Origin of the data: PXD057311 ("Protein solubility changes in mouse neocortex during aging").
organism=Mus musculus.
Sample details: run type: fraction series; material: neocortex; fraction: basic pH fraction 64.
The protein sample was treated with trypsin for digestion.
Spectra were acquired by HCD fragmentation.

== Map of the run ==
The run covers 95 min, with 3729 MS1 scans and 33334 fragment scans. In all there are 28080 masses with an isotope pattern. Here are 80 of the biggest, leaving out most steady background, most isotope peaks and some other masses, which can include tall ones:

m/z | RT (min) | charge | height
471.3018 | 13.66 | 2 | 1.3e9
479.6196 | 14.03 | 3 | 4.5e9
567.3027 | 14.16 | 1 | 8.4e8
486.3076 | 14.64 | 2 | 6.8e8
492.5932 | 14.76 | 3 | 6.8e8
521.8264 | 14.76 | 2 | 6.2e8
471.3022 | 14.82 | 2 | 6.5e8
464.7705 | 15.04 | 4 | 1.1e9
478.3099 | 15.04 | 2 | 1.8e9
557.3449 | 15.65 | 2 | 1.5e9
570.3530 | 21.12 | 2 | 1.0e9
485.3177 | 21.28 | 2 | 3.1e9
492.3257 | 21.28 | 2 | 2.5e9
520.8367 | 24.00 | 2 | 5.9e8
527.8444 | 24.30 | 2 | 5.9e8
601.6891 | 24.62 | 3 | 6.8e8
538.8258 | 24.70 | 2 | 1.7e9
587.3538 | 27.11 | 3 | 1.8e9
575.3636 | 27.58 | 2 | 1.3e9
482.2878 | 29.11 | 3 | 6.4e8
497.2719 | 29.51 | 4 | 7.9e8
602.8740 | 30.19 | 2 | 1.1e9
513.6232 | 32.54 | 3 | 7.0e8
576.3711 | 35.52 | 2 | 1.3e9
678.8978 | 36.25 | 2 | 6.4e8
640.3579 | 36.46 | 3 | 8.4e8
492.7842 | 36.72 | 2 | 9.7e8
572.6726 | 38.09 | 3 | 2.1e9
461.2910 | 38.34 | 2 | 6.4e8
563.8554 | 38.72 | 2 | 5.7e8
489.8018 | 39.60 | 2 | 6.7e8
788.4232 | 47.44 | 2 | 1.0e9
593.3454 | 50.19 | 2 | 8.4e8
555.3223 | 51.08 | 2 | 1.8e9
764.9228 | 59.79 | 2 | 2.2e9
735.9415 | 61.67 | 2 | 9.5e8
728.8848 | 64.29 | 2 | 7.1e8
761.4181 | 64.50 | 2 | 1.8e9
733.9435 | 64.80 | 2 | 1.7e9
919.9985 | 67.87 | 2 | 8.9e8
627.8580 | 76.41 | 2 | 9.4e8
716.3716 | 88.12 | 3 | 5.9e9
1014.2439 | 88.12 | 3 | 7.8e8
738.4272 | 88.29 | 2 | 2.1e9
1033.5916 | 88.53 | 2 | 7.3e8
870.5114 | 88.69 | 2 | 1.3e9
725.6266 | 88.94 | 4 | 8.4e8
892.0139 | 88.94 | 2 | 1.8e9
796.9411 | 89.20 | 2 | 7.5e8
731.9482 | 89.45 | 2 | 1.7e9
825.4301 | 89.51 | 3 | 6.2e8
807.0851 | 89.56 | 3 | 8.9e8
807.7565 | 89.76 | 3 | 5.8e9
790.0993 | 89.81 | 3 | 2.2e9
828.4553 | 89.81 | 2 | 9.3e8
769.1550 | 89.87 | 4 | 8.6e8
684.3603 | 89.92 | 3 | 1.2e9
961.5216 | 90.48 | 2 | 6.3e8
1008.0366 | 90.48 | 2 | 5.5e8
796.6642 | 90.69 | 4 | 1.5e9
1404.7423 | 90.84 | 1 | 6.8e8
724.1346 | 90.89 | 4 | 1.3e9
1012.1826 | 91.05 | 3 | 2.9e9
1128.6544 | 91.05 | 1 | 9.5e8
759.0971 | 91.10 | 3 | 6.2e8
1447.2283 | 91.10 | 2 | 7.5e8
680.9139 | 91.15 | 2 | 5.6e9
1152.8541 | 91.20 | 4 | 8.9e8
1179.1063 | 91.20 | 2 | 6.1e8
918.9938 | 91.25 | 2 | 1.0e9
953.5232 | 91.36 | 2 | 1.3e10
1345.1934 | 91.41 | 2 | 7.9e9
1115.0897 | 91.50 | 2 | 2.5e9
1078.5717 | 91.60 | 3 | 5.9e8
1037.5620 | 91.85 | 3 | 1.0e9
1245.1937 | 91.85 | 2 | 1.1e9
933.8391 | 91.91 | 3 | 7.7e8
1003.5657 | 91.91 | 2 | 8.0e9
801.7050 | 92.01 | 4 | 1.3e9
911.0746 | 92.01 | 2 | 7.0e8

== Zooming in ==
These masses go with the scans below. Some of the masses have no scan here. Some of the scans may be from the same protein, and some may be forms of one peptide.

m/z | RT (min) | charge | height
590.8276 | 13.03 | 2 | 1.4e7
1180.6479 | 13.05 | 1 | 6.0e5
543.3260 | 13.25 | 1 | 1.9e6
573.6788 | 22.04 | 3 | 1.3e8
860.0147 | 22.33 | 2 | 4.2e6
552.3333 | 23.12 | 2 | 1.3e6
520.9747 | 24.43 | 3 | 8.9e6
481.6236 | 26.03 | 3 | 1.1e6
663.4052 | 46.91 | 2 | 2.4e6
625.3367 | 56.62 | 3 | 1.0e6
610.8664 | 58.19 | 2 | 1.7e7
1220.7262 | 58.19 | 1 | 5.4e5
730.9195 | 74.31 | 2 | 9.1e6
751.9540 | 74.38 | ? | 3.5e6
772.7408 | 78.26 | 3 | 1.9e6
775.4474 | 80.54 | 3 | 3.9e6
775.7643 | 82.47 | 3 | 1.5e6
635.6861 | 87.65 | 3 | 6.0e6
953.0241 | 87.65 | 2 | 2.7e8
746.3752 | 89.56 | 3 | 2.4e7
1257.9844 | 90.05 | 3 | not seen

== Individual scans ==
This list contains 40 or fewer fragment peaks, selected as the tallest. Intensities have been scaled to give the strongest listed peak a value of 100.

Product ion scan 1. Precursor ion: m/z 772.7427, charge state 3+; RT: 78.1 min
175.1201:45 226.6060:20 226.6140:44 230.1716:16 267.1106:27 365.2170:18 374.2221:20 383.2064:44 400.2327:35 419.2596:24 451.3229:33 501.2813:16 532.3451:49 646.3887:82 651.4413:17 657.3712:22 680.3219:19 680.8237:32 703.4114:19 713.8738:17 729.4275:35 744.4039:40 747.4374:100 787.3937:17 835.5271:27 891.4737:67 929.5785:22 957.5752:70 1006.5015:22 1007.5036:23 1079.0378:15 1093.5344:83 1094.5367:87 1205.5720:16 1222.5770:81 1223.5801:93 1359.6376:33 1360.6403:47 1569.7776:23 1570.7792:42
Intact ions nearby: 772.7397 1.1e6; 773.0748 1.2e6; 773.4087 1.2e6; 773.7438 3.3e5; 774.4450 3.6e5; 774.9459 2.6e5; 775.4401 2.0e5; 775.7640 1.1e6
Peptide call: (+304.21)-GGLNTPLHESDFSGVTPQR (confident, 99%)
Fragment annotation:
175.1201 y1
267.1106 internal-HE
383.2064 y3-NH3
400.2327 y3
419.2596 b2
501.2813 y4
532.3451 b3
646.3887 b4
657.3712 y6
680.3219 y12²⁺
729.4275 b5-H2O
744.4039 y7
747.4374 b5
891.4737 y8
929.5785 a7
957.5752 b7
1006.5015 y9
1007.5036 y9 M+1
1093.5344 y10
1094.5367 y10 M+1
1222.5770 y11
1223.5801 y11 M+1
1359.6376 y12
1360.6403 y12 M+1
1569.7776 y14
1570.7792 y14 M+1

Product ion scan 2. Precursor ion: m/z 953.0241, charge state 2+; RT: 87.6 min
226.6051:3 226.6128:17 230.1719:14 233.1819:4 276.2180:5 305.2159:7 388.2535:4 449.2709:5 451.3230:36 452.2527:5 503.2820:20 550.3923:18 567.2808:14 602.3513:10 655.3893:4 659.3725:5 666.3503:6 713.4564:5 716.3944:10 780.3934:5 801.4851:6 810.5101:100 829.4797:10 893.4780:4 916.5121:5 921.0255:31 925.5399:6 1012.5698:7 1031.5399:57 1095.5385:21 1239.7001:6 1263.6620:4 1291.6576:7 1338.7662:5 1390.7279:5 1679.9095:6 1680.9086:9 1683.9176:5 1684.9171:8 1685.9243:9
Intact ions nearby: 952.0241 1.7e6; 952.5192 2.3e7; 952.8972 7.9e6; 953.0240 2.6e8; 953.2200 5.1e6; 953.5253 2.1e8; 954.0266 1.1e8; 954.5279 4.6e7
Peptide call: (+304.21)-M(+15.99)DVGGLSDPYVK(+304.21) (confident, 99%)
Fragment annotation:
305.2159 whole tag
451.3230 y1
452.2527 b1
503.2820 b2-CH4SO
550.3923 y2
567.2808 b2
602.3513 b3-CH4SO
659.3725 b4-CH4SO
666.3503 b3
713.4564 y3
716.3944 b5-CH4SO
780.3934 b5
810.5101 y4
829.4797 b6-CH4SO
893.4780 b6
916.5121 b7-CH4SO
921.0255 precursor-CH4SO²⁺
925.5399 y5
1012.5698 y6
1031.5399 b8-CH4SO
1095.5385 b8
1239.7001 y9
1291.6576 b10-CH4SO
1338.7662 y10
1390.7279 b11-CH4SO

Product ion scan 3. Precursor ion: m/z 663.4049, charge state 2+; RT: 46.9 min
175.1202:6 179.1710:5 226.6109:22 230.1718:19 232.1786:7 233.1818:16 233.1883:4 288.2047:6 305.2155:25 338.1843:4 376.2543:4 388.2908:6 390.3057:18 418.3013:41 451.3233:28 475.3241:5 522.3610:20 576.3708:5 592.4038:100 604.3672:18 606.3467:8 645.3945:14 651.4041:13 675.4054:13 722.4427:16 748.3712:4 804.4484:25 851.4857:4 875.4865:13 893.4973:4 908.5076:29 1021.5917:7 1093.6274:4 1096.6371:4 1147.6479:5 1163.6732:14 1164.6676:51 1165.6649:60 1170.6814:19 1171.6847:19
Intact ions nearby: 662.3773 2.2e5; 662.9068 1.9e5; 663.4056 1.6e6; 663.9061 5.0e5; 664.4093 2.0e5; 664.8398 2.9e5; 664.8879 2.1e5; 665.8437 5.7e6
Peptide call: (+304.21)-IGEAEAK(+304.21) (confident, 99%)
Fragment annotation:
305.2155 whole tag
390.3057 a1
418.3013 b1
451.3233 y1
475.3241 b2
522.3610 y2
576.3708 a3
604.3672 b3
651.4041 y3
675.4054 b4
722.4427 y4
804.4484 b5
851.4857 y5
875.4865 b6
908.5076 y6

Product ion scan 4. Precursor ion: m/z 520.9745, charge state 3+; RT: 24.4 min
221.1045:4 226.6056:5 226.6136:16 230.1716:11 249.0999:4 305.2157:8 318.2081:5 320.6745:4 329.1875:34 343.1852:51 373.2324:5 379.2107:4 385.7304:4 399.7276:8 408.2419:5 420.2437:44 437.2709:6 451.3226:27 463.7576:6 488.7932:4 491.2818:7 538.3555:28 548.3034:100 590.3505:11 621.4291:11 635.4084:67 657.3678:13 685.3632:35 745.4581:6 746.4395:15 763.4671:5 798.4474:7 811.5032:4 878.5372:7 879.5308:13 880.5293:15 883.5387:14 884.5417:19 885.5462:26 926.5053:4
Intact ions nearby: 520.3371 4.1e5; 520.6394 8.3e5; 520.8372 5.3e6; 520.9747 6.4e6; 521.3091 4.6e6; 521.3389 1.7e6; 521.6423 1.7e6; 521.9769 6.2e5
Peptide call: (+304.21)-DQHLQPSK(+304.21) (confident, 99%)
Fragment annotation:
305.2157 whole tag
318.2081 y3²⁺
343.1852 b3²⁺
373.2324 y4-H2O²⁺
379.2107 internal-QHL
399.7276 b4²⁺
420.2437 b1
451.3226 y1
463.7576 b5²⁺
538.3555 y2
548.3034 b2
635.4084 y3
657.3678 a3
685.3632 b3
745.4581 y4-H2O
746.4395 y4-NH3
763.4671 y4
798.4474 b4
926.5053 b5

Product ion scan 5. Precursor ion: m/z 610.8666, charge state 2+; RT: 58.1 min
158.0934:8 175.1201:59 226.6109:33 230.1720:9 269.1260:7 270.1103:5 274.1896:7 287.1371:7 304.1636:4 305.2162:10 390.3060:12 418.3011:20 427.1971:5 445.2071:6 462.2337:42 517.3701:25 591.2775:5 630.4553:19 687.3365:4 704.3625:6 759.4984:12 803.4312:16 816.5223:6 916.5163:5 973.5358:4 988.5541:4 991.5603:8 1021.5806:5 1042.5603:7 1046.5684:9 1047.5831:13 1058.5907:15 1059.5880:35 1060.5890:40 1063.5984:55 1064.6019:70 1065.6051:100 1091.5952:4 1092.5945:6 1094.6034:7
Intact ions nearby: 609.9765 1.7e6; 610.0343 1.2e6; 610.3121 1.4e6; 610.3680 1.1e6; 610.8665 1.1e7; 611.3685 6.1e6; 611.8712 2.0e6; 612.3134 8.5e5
Peptide call: (+304.21)-IVLEGTER (confident, 99%)
Fragment annotation:
158.0934 y1-NH3
175.1201 y1
287.1371 y2-NH3
304.1636 y2
305.2162 whole tag
390.3060 a1
418.3011 b1
445.2071 y4-NH3
462.2337 y4
517.3701 b2
591.2775 y5
630.4553 b3
687.3365 y6-NH3
704.3625 y6
759.4984 b4
803.4312 y7
816.5223 b5

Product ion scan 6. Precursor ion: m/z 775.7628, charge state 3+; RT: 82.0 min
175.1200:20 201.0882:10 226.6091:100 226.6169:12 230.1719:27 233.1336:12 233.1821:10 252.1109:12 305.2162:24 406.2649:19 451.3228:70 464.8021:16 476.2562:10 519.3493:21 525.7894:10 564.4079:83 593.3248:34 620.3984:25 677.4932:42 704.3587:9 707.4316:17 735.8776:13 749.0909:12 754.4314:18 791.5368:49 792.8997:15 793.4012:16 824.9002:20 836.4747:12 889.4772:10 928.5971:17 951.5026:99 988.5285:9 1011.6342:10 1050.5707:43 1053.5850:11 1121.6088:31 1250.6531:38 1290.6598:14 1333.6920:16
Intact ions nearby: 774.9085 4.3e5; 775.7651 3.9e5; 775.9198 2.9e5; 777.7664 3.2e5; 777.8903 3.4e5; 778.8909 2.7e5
Peptide call: (+304.21)-TITSEDVAEM(+15.99)HNILK(+304.21) (confident, 99%)
Fragment annotation:
201.0882 internal-AE
252.1109 internal-HN
305.2162 whole tag
406.2649 b1
451.3228 y1
464.8021 y5²⁺
519.3493 b2
564.4079 y2
620.3984 b3
677.4932 y3
707.4316 b4
754.4314 precursor-CH4SO³⁺
791.5368 y4
824.9002 b12²⁺
836.4747 b5
928.5971 y5
951.5026 b6
1011.6342 y6-CH4SO
1050.5707 b7
1121.6088 b8
1250.6531 b9
1333.6920 b10-CH4SO

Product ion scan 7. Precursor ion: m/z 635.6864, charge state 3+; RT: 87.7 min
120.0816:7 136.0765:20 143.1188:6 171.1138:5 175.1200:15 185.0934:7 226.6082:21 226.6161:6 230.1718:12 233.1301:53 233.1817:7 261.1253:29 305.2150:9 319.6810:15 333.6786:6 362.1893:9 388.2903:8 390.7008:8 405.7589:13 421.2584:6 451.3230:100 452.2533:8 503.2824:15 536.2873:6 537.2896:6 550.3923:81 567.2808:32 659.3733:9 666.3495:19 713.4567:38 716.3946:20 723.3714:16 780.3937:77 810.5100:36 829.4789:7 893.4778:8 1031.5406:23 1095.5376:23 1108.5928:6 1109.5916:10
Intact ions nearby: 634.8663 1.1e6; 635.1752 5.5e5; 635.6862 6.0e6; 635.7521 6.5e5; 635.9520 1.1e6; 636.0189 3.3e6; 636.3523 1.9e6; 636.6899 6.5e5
Same neutral mass as scan 2, in a different charge state and at about the same time. The peaks in common include that scan's b3, b5, b6, b8, y1, y2, y3 and y4.
Peptide call: (+304.21)-M(+15.99)DVGGLSDPYVK(+304.21) (confident, 99%)
Fragment annotation:
136.0765 imm(Y)
143.1188 internal-GL-CO
171.1138 internal-GL
233.1301 internal-PY-CO
261.1253 internal-PY
305.2150 whole tag
405.7589 y4²⁺
451.3230 y1
452.2533 b1
503.2824 b2-CH4SO
550.3923 y2
567.2808 b2
659.3733 b4-CH4SO
666.3495 b3
713.4567 y3
716.3946 b5-CH4SO
723.3714 b4
780.3937 b5
810.5100 y4
829.4789 b6-CH4SO
893.4778 b6
1031.5406 b8-CH4SO
1095.5376 b8

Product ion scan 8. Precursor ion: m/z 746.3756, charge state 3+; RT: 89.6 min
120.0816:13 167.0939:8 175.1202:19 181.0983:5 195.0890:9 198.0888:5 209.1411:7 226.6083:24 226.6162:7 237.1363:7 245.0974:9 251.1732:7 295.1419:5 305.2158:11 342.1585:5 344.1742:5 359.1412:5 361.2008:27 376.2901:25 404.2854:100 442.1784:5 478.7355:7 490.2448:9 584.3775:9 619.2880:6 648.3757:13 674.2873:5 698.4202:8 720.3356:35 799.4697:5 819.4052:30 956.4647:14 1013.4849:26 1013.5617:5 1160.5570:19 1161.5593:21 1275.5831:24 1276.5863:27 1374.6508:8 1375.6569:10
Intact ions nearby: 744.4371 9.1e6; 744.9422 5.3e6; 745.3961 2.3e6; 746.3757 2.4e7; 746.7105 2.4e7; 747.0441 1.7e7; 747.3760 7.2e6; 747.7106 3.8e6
Peptide call: (+304.21)-VPM(+15.99)NTVDFGHVTEEWR (confident, 99%)
Fragment annotation:
120.0816 imm(F)
167.0939 internal-GH-CO
175.1202 y1
195.0890 internal-GH
209.1411 internal-HV-CO
237.1363 internal-HV
245.0974 internal-PM(+15.99)
305.2158 whole tag
342.1585 internal-FGH
344.1742 y2-NH3
359.1412 internal-PM(+15.99)N
361.2008 y2
376.2901 a1
404.2854 b1
478.7355 y7²⁺
490.2448 y3
584.3775 b3-CH4SO
619.2880 y4
648.3757 b3
674.2873 internal-PM(+15.99)NTVD
698.4202 b4-CH4SO
720.3356 y5
799.4697 b5-CH4SO
819.4052 y6
956.4647 y7
1013.4849 y8
1013.5617 b7-CH4SO
1160.5570 y9
1161.5593 y9 M+1
1275.5831 y10
1276.5863 y10 M+1
1374.6508 y11
1375.6569 y11 M+1

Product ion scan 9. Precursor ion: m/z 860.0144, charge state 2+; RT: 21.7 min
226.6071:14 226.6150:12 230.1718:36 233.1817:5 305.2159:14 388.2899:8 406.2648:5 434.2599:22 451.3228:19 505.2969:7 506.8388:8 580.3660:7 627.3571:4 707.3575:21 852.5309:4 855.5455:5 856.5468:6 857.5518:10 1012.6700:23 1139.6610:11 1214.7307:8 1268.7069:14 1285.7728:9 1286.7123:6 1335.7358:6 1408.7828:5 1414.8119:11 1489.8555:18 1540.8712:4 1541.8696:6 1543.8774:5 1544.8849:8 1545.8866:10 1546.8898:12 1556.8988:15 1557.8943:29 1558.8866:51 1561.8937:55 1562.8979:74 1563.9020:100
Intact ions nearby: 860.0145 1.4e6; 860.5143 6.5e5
Peptide call: (+304.21)-EASDK(+304.21)EK(+304.21) (confident, 99%)
Fragment annotation:
305.2159 whole tag
406.2648 a1
434.2599 b1
451.3228 y1
505.2969 b2
580.3660 y2
707.3575 b4
1012.6700 y3
1139.6610 b5
1214.7307 y5
1268.7069 b6
1285.7728 y6

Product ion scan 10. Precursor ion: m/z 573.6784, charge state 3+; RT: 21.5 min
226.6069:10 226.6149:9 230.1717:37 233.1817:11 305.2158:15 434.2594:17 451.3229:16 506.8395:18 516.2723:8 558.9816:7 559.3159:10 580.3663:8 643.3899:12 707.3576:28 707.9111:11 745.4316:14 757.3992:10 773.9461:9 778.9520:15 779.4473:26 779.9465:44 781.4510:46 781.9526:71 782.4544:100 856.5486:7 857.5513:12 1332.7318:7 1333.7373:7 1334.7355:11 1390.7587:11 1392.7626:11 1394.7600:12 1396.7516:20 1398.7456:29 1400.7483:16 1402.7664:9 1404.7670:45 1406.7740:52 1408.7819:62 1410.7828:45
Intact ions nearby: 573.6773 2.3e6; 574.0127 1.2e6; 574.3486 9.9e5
Same neutral mass as scan 9, at another charge and at about the same time. Shared peaks include that scan's b1, b4, y1 and y2.
Peptide call: (+304.21)-EASDK(+304.21)EK(+304.21) (probable, 90%)
Fragment annotation:
305.2158 whole tag
434.2594 b1
451.3229 y1
506.8395 y3²⁺
580.3663 y2
643.3899 y6²⁺
707.3576 b4

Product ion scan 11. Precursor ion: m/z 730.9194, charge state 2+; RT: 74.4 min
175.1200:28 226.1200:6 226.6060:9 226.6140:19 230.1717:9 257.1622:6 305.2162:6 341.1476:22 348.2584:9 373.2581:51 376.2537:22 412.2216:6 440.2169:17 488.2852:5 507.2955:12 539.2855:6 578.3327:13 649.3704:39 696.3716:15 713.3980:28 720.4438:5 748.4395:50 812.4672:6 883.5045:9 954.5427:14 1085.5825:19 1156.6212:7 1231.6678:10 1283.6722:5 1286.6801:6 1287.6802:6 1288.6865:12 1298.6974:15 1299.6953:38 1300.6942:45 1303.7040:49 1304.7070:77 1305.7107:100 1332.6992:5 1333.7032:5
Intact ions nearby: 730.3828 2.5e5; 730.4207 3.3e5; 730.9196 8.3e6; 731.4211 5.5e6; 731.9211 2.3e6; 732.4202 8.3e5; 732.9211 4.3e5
Peptide call: (+304.21)-AMAAVPQDVVR (confident, 99%)
Fragment annotation:
175.1200 y1
226.1200 internal-PQ
257.1622 y2-NH3
305.2162 whole tag
341.1476 internal-PQD
348.2584 a1
373.2581 y3
376.2537 b1
440.2169 internal-VPQD
488.2852 y4
507.2955 b2
539.2855 internal-PQDVV
578.3327 b3
649.3704 b4
696.3716 y6-NH3
713.3980 y6
720.4438 a5
748.4395 b5
812.4672 y7
883.5045 y8
954.5427 y9
1085.5825 y10

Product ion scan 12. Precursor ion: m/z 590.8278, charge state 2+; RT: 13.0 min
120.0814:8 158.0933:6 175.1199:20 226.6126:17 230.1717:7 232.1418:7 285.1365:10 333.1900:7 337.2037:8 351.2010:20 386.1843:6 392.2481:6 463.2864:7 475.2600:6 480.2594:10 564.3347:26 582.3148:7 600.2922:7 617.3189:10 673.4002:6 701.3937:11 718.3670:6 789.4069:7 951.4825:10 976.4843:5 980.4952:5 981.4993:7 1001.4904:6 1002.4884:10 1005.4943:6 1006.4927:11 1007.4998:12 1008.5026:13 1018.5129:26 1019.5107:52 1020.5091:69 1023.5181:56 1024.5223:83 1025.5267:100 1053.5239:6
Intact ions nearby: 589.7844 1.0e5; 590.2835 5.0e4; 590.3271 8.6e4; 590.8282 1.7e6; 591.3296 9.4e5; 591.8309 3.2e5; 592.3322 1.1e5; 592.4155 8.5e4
Peptide call: (+304.21)-SATHFTGR (confident, 99%)
Fragment annotation:
120.0814 imm(F)
158.0933 y1-NH3
175.1199 y1
232.1418 y2
333.1900 y3
351.2010 b4²⁺
386.1843 internal-THF
392.2481 b1
463.2864 b2
475.2600 b6²⁺
480.2594 y4
564.3347 b3
582.3148 precursor-NH3²⁺
600.2922 y5-NH3
617.3189 y5
673.4002 a4
701.3937 b4
718.3670 y6
789.4069 y7

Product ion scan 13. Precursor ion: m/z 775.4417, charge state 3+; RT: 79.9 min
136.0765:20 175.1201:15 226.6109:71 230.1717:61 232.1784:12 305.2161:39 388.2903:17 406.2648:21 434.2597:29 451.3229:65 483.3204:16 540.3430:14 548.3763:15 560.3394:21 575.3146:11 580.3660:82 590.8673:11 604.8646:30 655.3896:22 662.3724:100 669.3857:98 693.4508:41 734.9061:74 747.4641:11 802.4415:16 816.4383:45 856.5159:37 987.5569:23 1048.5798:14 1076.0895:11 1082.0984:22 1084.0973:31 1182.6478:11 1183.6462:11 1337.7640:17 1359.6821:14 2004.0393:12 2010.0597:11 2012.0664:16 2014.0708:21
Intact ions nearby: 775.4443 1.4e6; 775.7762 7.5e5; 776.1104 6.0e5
Peptide call: (+304.21)-EK(+304.21)VNEEMYIEK(+304.21) (confident, 99%)
Fragment annotation:
136.0765 imm(Y)
305.2161 whole tag
406.2648 a1
434.2597 b1
451.3229 y1
483.3204 b3²⁺
540.3430 b4²⁺
580.3660 y2
604.8646 b5²⁺
669.3857 b6²⁺
693.4508 y3
734.9061 b7²⁺
816.4383 b8²⁺
856.5159 y4
987.5569 y5
1337.7640 b6
1359.6821 y8

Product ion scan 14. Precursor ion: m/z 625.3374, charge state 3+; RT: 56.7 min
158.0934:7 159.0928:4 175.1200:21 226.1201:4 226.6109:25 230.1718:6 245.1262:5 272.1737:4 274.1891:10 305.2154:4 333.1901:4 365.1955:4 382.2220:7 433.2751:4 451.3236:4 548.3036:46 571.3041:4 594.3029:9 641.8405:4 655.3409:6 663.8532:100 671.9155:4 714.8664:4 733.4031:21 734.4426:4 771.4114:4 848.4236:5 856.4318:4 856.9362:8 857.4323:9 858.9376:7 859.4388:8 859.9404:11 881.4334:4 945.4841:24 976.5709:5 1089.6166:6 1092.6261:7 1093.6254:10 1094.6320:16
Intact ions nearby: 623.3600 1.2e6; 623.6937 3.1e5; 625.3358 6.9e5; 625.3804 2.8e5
Peptide call: (+304.21)-QDPQRPDTWLASR (confident, 99%)
Fragment annotation:
158.0934 y1-NH3
159.0928 imm(W)
175.1200 y1
226.1201 internal-PQ
245.1262 y2-NH3
305.2154 whole tag
333.1901 y3
382.2220 internal-PQR
433.2751 b1
548.3036 b2
571.3041 b7²⁺
594.3029 internal-PQRPD
655.3409 y11-NH3²⁺
663.8532 y11²⁺
714.8664 b9²⁺
733.4031 y6
771.4114 b10²⁺
848.4236 y7
945.4841 y8

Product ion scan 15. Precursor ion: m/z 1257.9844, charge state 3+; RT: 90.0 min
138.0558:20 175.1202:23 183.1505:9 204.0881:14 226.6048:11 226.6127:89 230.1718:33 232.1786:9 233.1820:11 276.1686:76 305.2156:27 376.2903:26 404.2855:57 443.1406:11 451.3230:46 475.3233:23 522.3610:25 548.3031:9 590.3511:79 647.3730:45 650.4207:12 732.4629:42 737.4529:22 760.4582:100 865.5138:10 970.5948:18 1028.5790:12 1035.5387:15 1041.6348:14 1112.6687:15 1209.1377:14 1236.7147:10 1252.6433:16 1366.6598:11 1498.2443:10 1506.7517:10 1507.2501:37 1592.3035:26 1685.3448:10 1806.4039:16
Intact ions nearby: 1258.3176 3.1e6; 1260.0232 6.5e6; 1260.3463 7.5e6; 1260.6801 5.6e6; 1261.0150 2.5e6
Peptide call: (+304.21)-VADGLPLAASMQEDEQSGRDLQQYQSQAK(+304.21) (confident, 99%)
Fragment annotation:
305.2156 whole tag
376.2903 a1
404.2855 b1
451.3230 y1
475.3233 b2
522.3610 y2
590.3511 b3
647.3730 b4
650.4207 y3
732.4629 a5
737.4529 y4
760.4582 b5
865.5138 y5
970.5948 b7
1028.5790 y6
1035.5387 y15²⁺
1041.6348 b8
1112.6687 b9
1498.2443 y24-NH3²⁺
1506.7517 y24²⁺

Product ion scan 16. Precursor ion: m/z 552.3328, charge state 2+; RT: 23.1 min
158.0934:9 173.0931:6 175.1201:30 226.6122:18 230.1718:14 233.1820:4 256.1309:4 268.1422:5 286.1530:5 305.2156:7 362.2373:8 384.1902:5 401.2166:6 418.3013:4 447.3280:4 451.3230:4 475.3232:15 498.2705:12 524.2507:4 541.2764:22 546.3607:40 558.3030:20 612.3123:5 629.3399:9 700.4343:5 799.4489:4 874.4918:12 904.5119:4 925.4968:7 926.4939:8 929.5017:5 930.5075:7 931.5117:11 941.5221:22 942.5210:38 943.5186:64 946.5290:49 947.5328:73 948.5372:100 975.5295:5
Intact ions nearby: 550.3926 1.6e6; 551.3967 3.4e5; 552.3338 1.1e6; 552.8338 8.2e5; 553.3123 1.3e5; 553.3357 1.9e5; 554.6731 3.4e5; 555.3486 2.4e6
Peptide call: (+304.21)-GLAPGTGAR (confident, 98%)
Fragment annotation:
158.0934 y1-NH3
175.1201 y1
256.1309 internal-PGT
286.1530 y3-NH3
305.2156 whole tag
362.2373 b1
384.1902 internal-PGTGA
447.3280 a2
475.3232 b2
541.2764 y6-NH3
546.3607 b3
558.3030 y6
612.3123 y7-NH3
629.3399 y7
700.4343 b5

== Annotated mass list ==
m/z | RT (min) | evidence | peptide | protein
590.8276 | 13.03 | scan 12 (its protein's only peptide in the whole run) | (+304.21)-SATHFTGR | Naxe (rests on one peptide)
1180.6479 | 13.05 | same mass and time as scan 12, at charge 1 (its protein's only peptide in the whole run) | (+304.21)-SATHFTGR | Naxe (rests on one peptide)
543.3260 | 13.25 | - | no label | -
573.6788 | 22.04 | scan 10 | (+304.21)-EASDK(+304.21)EK(+304.21) | Pip4k2a (or a close relative)
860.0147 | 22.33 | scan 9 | (+304.21)-EASDK(+304.21)EK(+304.21) | Pip4k2a (or a close relative)
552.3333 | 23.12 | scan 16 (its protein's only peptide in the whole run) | (+304.21)-GLAPGTGAR | Hcn3 (rests on one peptide)
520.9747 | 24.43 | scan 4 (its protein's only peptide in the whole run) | (+304.21)-DQHLQPSK(+304.21) | Sema4a (rests on one peptide)
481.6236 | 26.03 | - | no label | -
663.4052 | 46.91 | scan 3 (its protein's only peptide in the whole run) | (+304.21)-IGEAEAK(+304.21) | Flot1 (rests on one peptide)
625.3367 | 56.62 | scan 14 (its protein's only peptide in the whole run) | (+304.21)-QDPQRPDTWLASR | Tmem129 (rests on one peptide)
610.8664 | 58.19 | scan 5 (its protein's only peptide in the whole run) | (+304.21)-IVLEGTER | C9orf72 (rests on one peptide)
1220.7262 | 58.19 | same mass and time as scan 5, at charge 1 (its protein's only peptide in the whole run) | (+304.21)-IVLEGTER | C9orf72 (rests on one peptide)
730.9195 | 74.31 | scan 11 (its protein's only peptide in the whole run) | (+304.21)-AMAAVPQDVVR | Ncln (rests on one peptide)
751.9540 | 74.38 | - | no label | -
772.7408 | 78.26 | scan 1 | (+304.21)-GGLNTPLHESDFSGVTPQR | Cdc5l
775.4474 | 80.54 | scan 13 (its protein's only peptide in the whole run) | (+304.21)-EK(+304.21)VNEEMYIEK(+304.21) | Cadps2 (or a close relative) (rests on one peptide)
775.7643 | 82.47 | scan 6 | (+304.21)-TITSEDVAEM(+15.99)HNILK(+304.21) | Pip4k2a
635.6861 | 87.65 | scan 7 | (+304.21)-M(+15.99)DVGGLSDPYVK(+304.21) | Syt1 (or a close relative)
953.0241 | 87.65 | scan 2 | (+304.21)-M(+15.99)DVGGLSDPYVK(+304.21) | Syt1 (or a close relative)
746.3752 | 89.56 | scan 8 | (+304.21)-VPM(+15.99)NTVDFGHVTEEWR | Syt1
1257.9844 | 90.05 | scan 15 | (+304.21)-VADGLPLAASMQEDEQSGRDLQQYQSQAK(+304.21) | Sec22b

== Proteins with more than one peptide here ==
- Scans 2, 7 and 8: 2 peptides of Synaptotagmin-1 (Syt1, P46096). These scans cover residues 245-260 and 302-313 of its 421 residues. 1 of the peptides could also come from a close relative.
- Scans 6, 9 and 10: 2 peptides of Phosphatidylinositol 5-phosphate 4-kinase type-2 alpha (Pip4k2a, O70172). These scans cover residues 146-160 and 220-226 of its 405 residues. 1 of the peptides could also come from a close relative.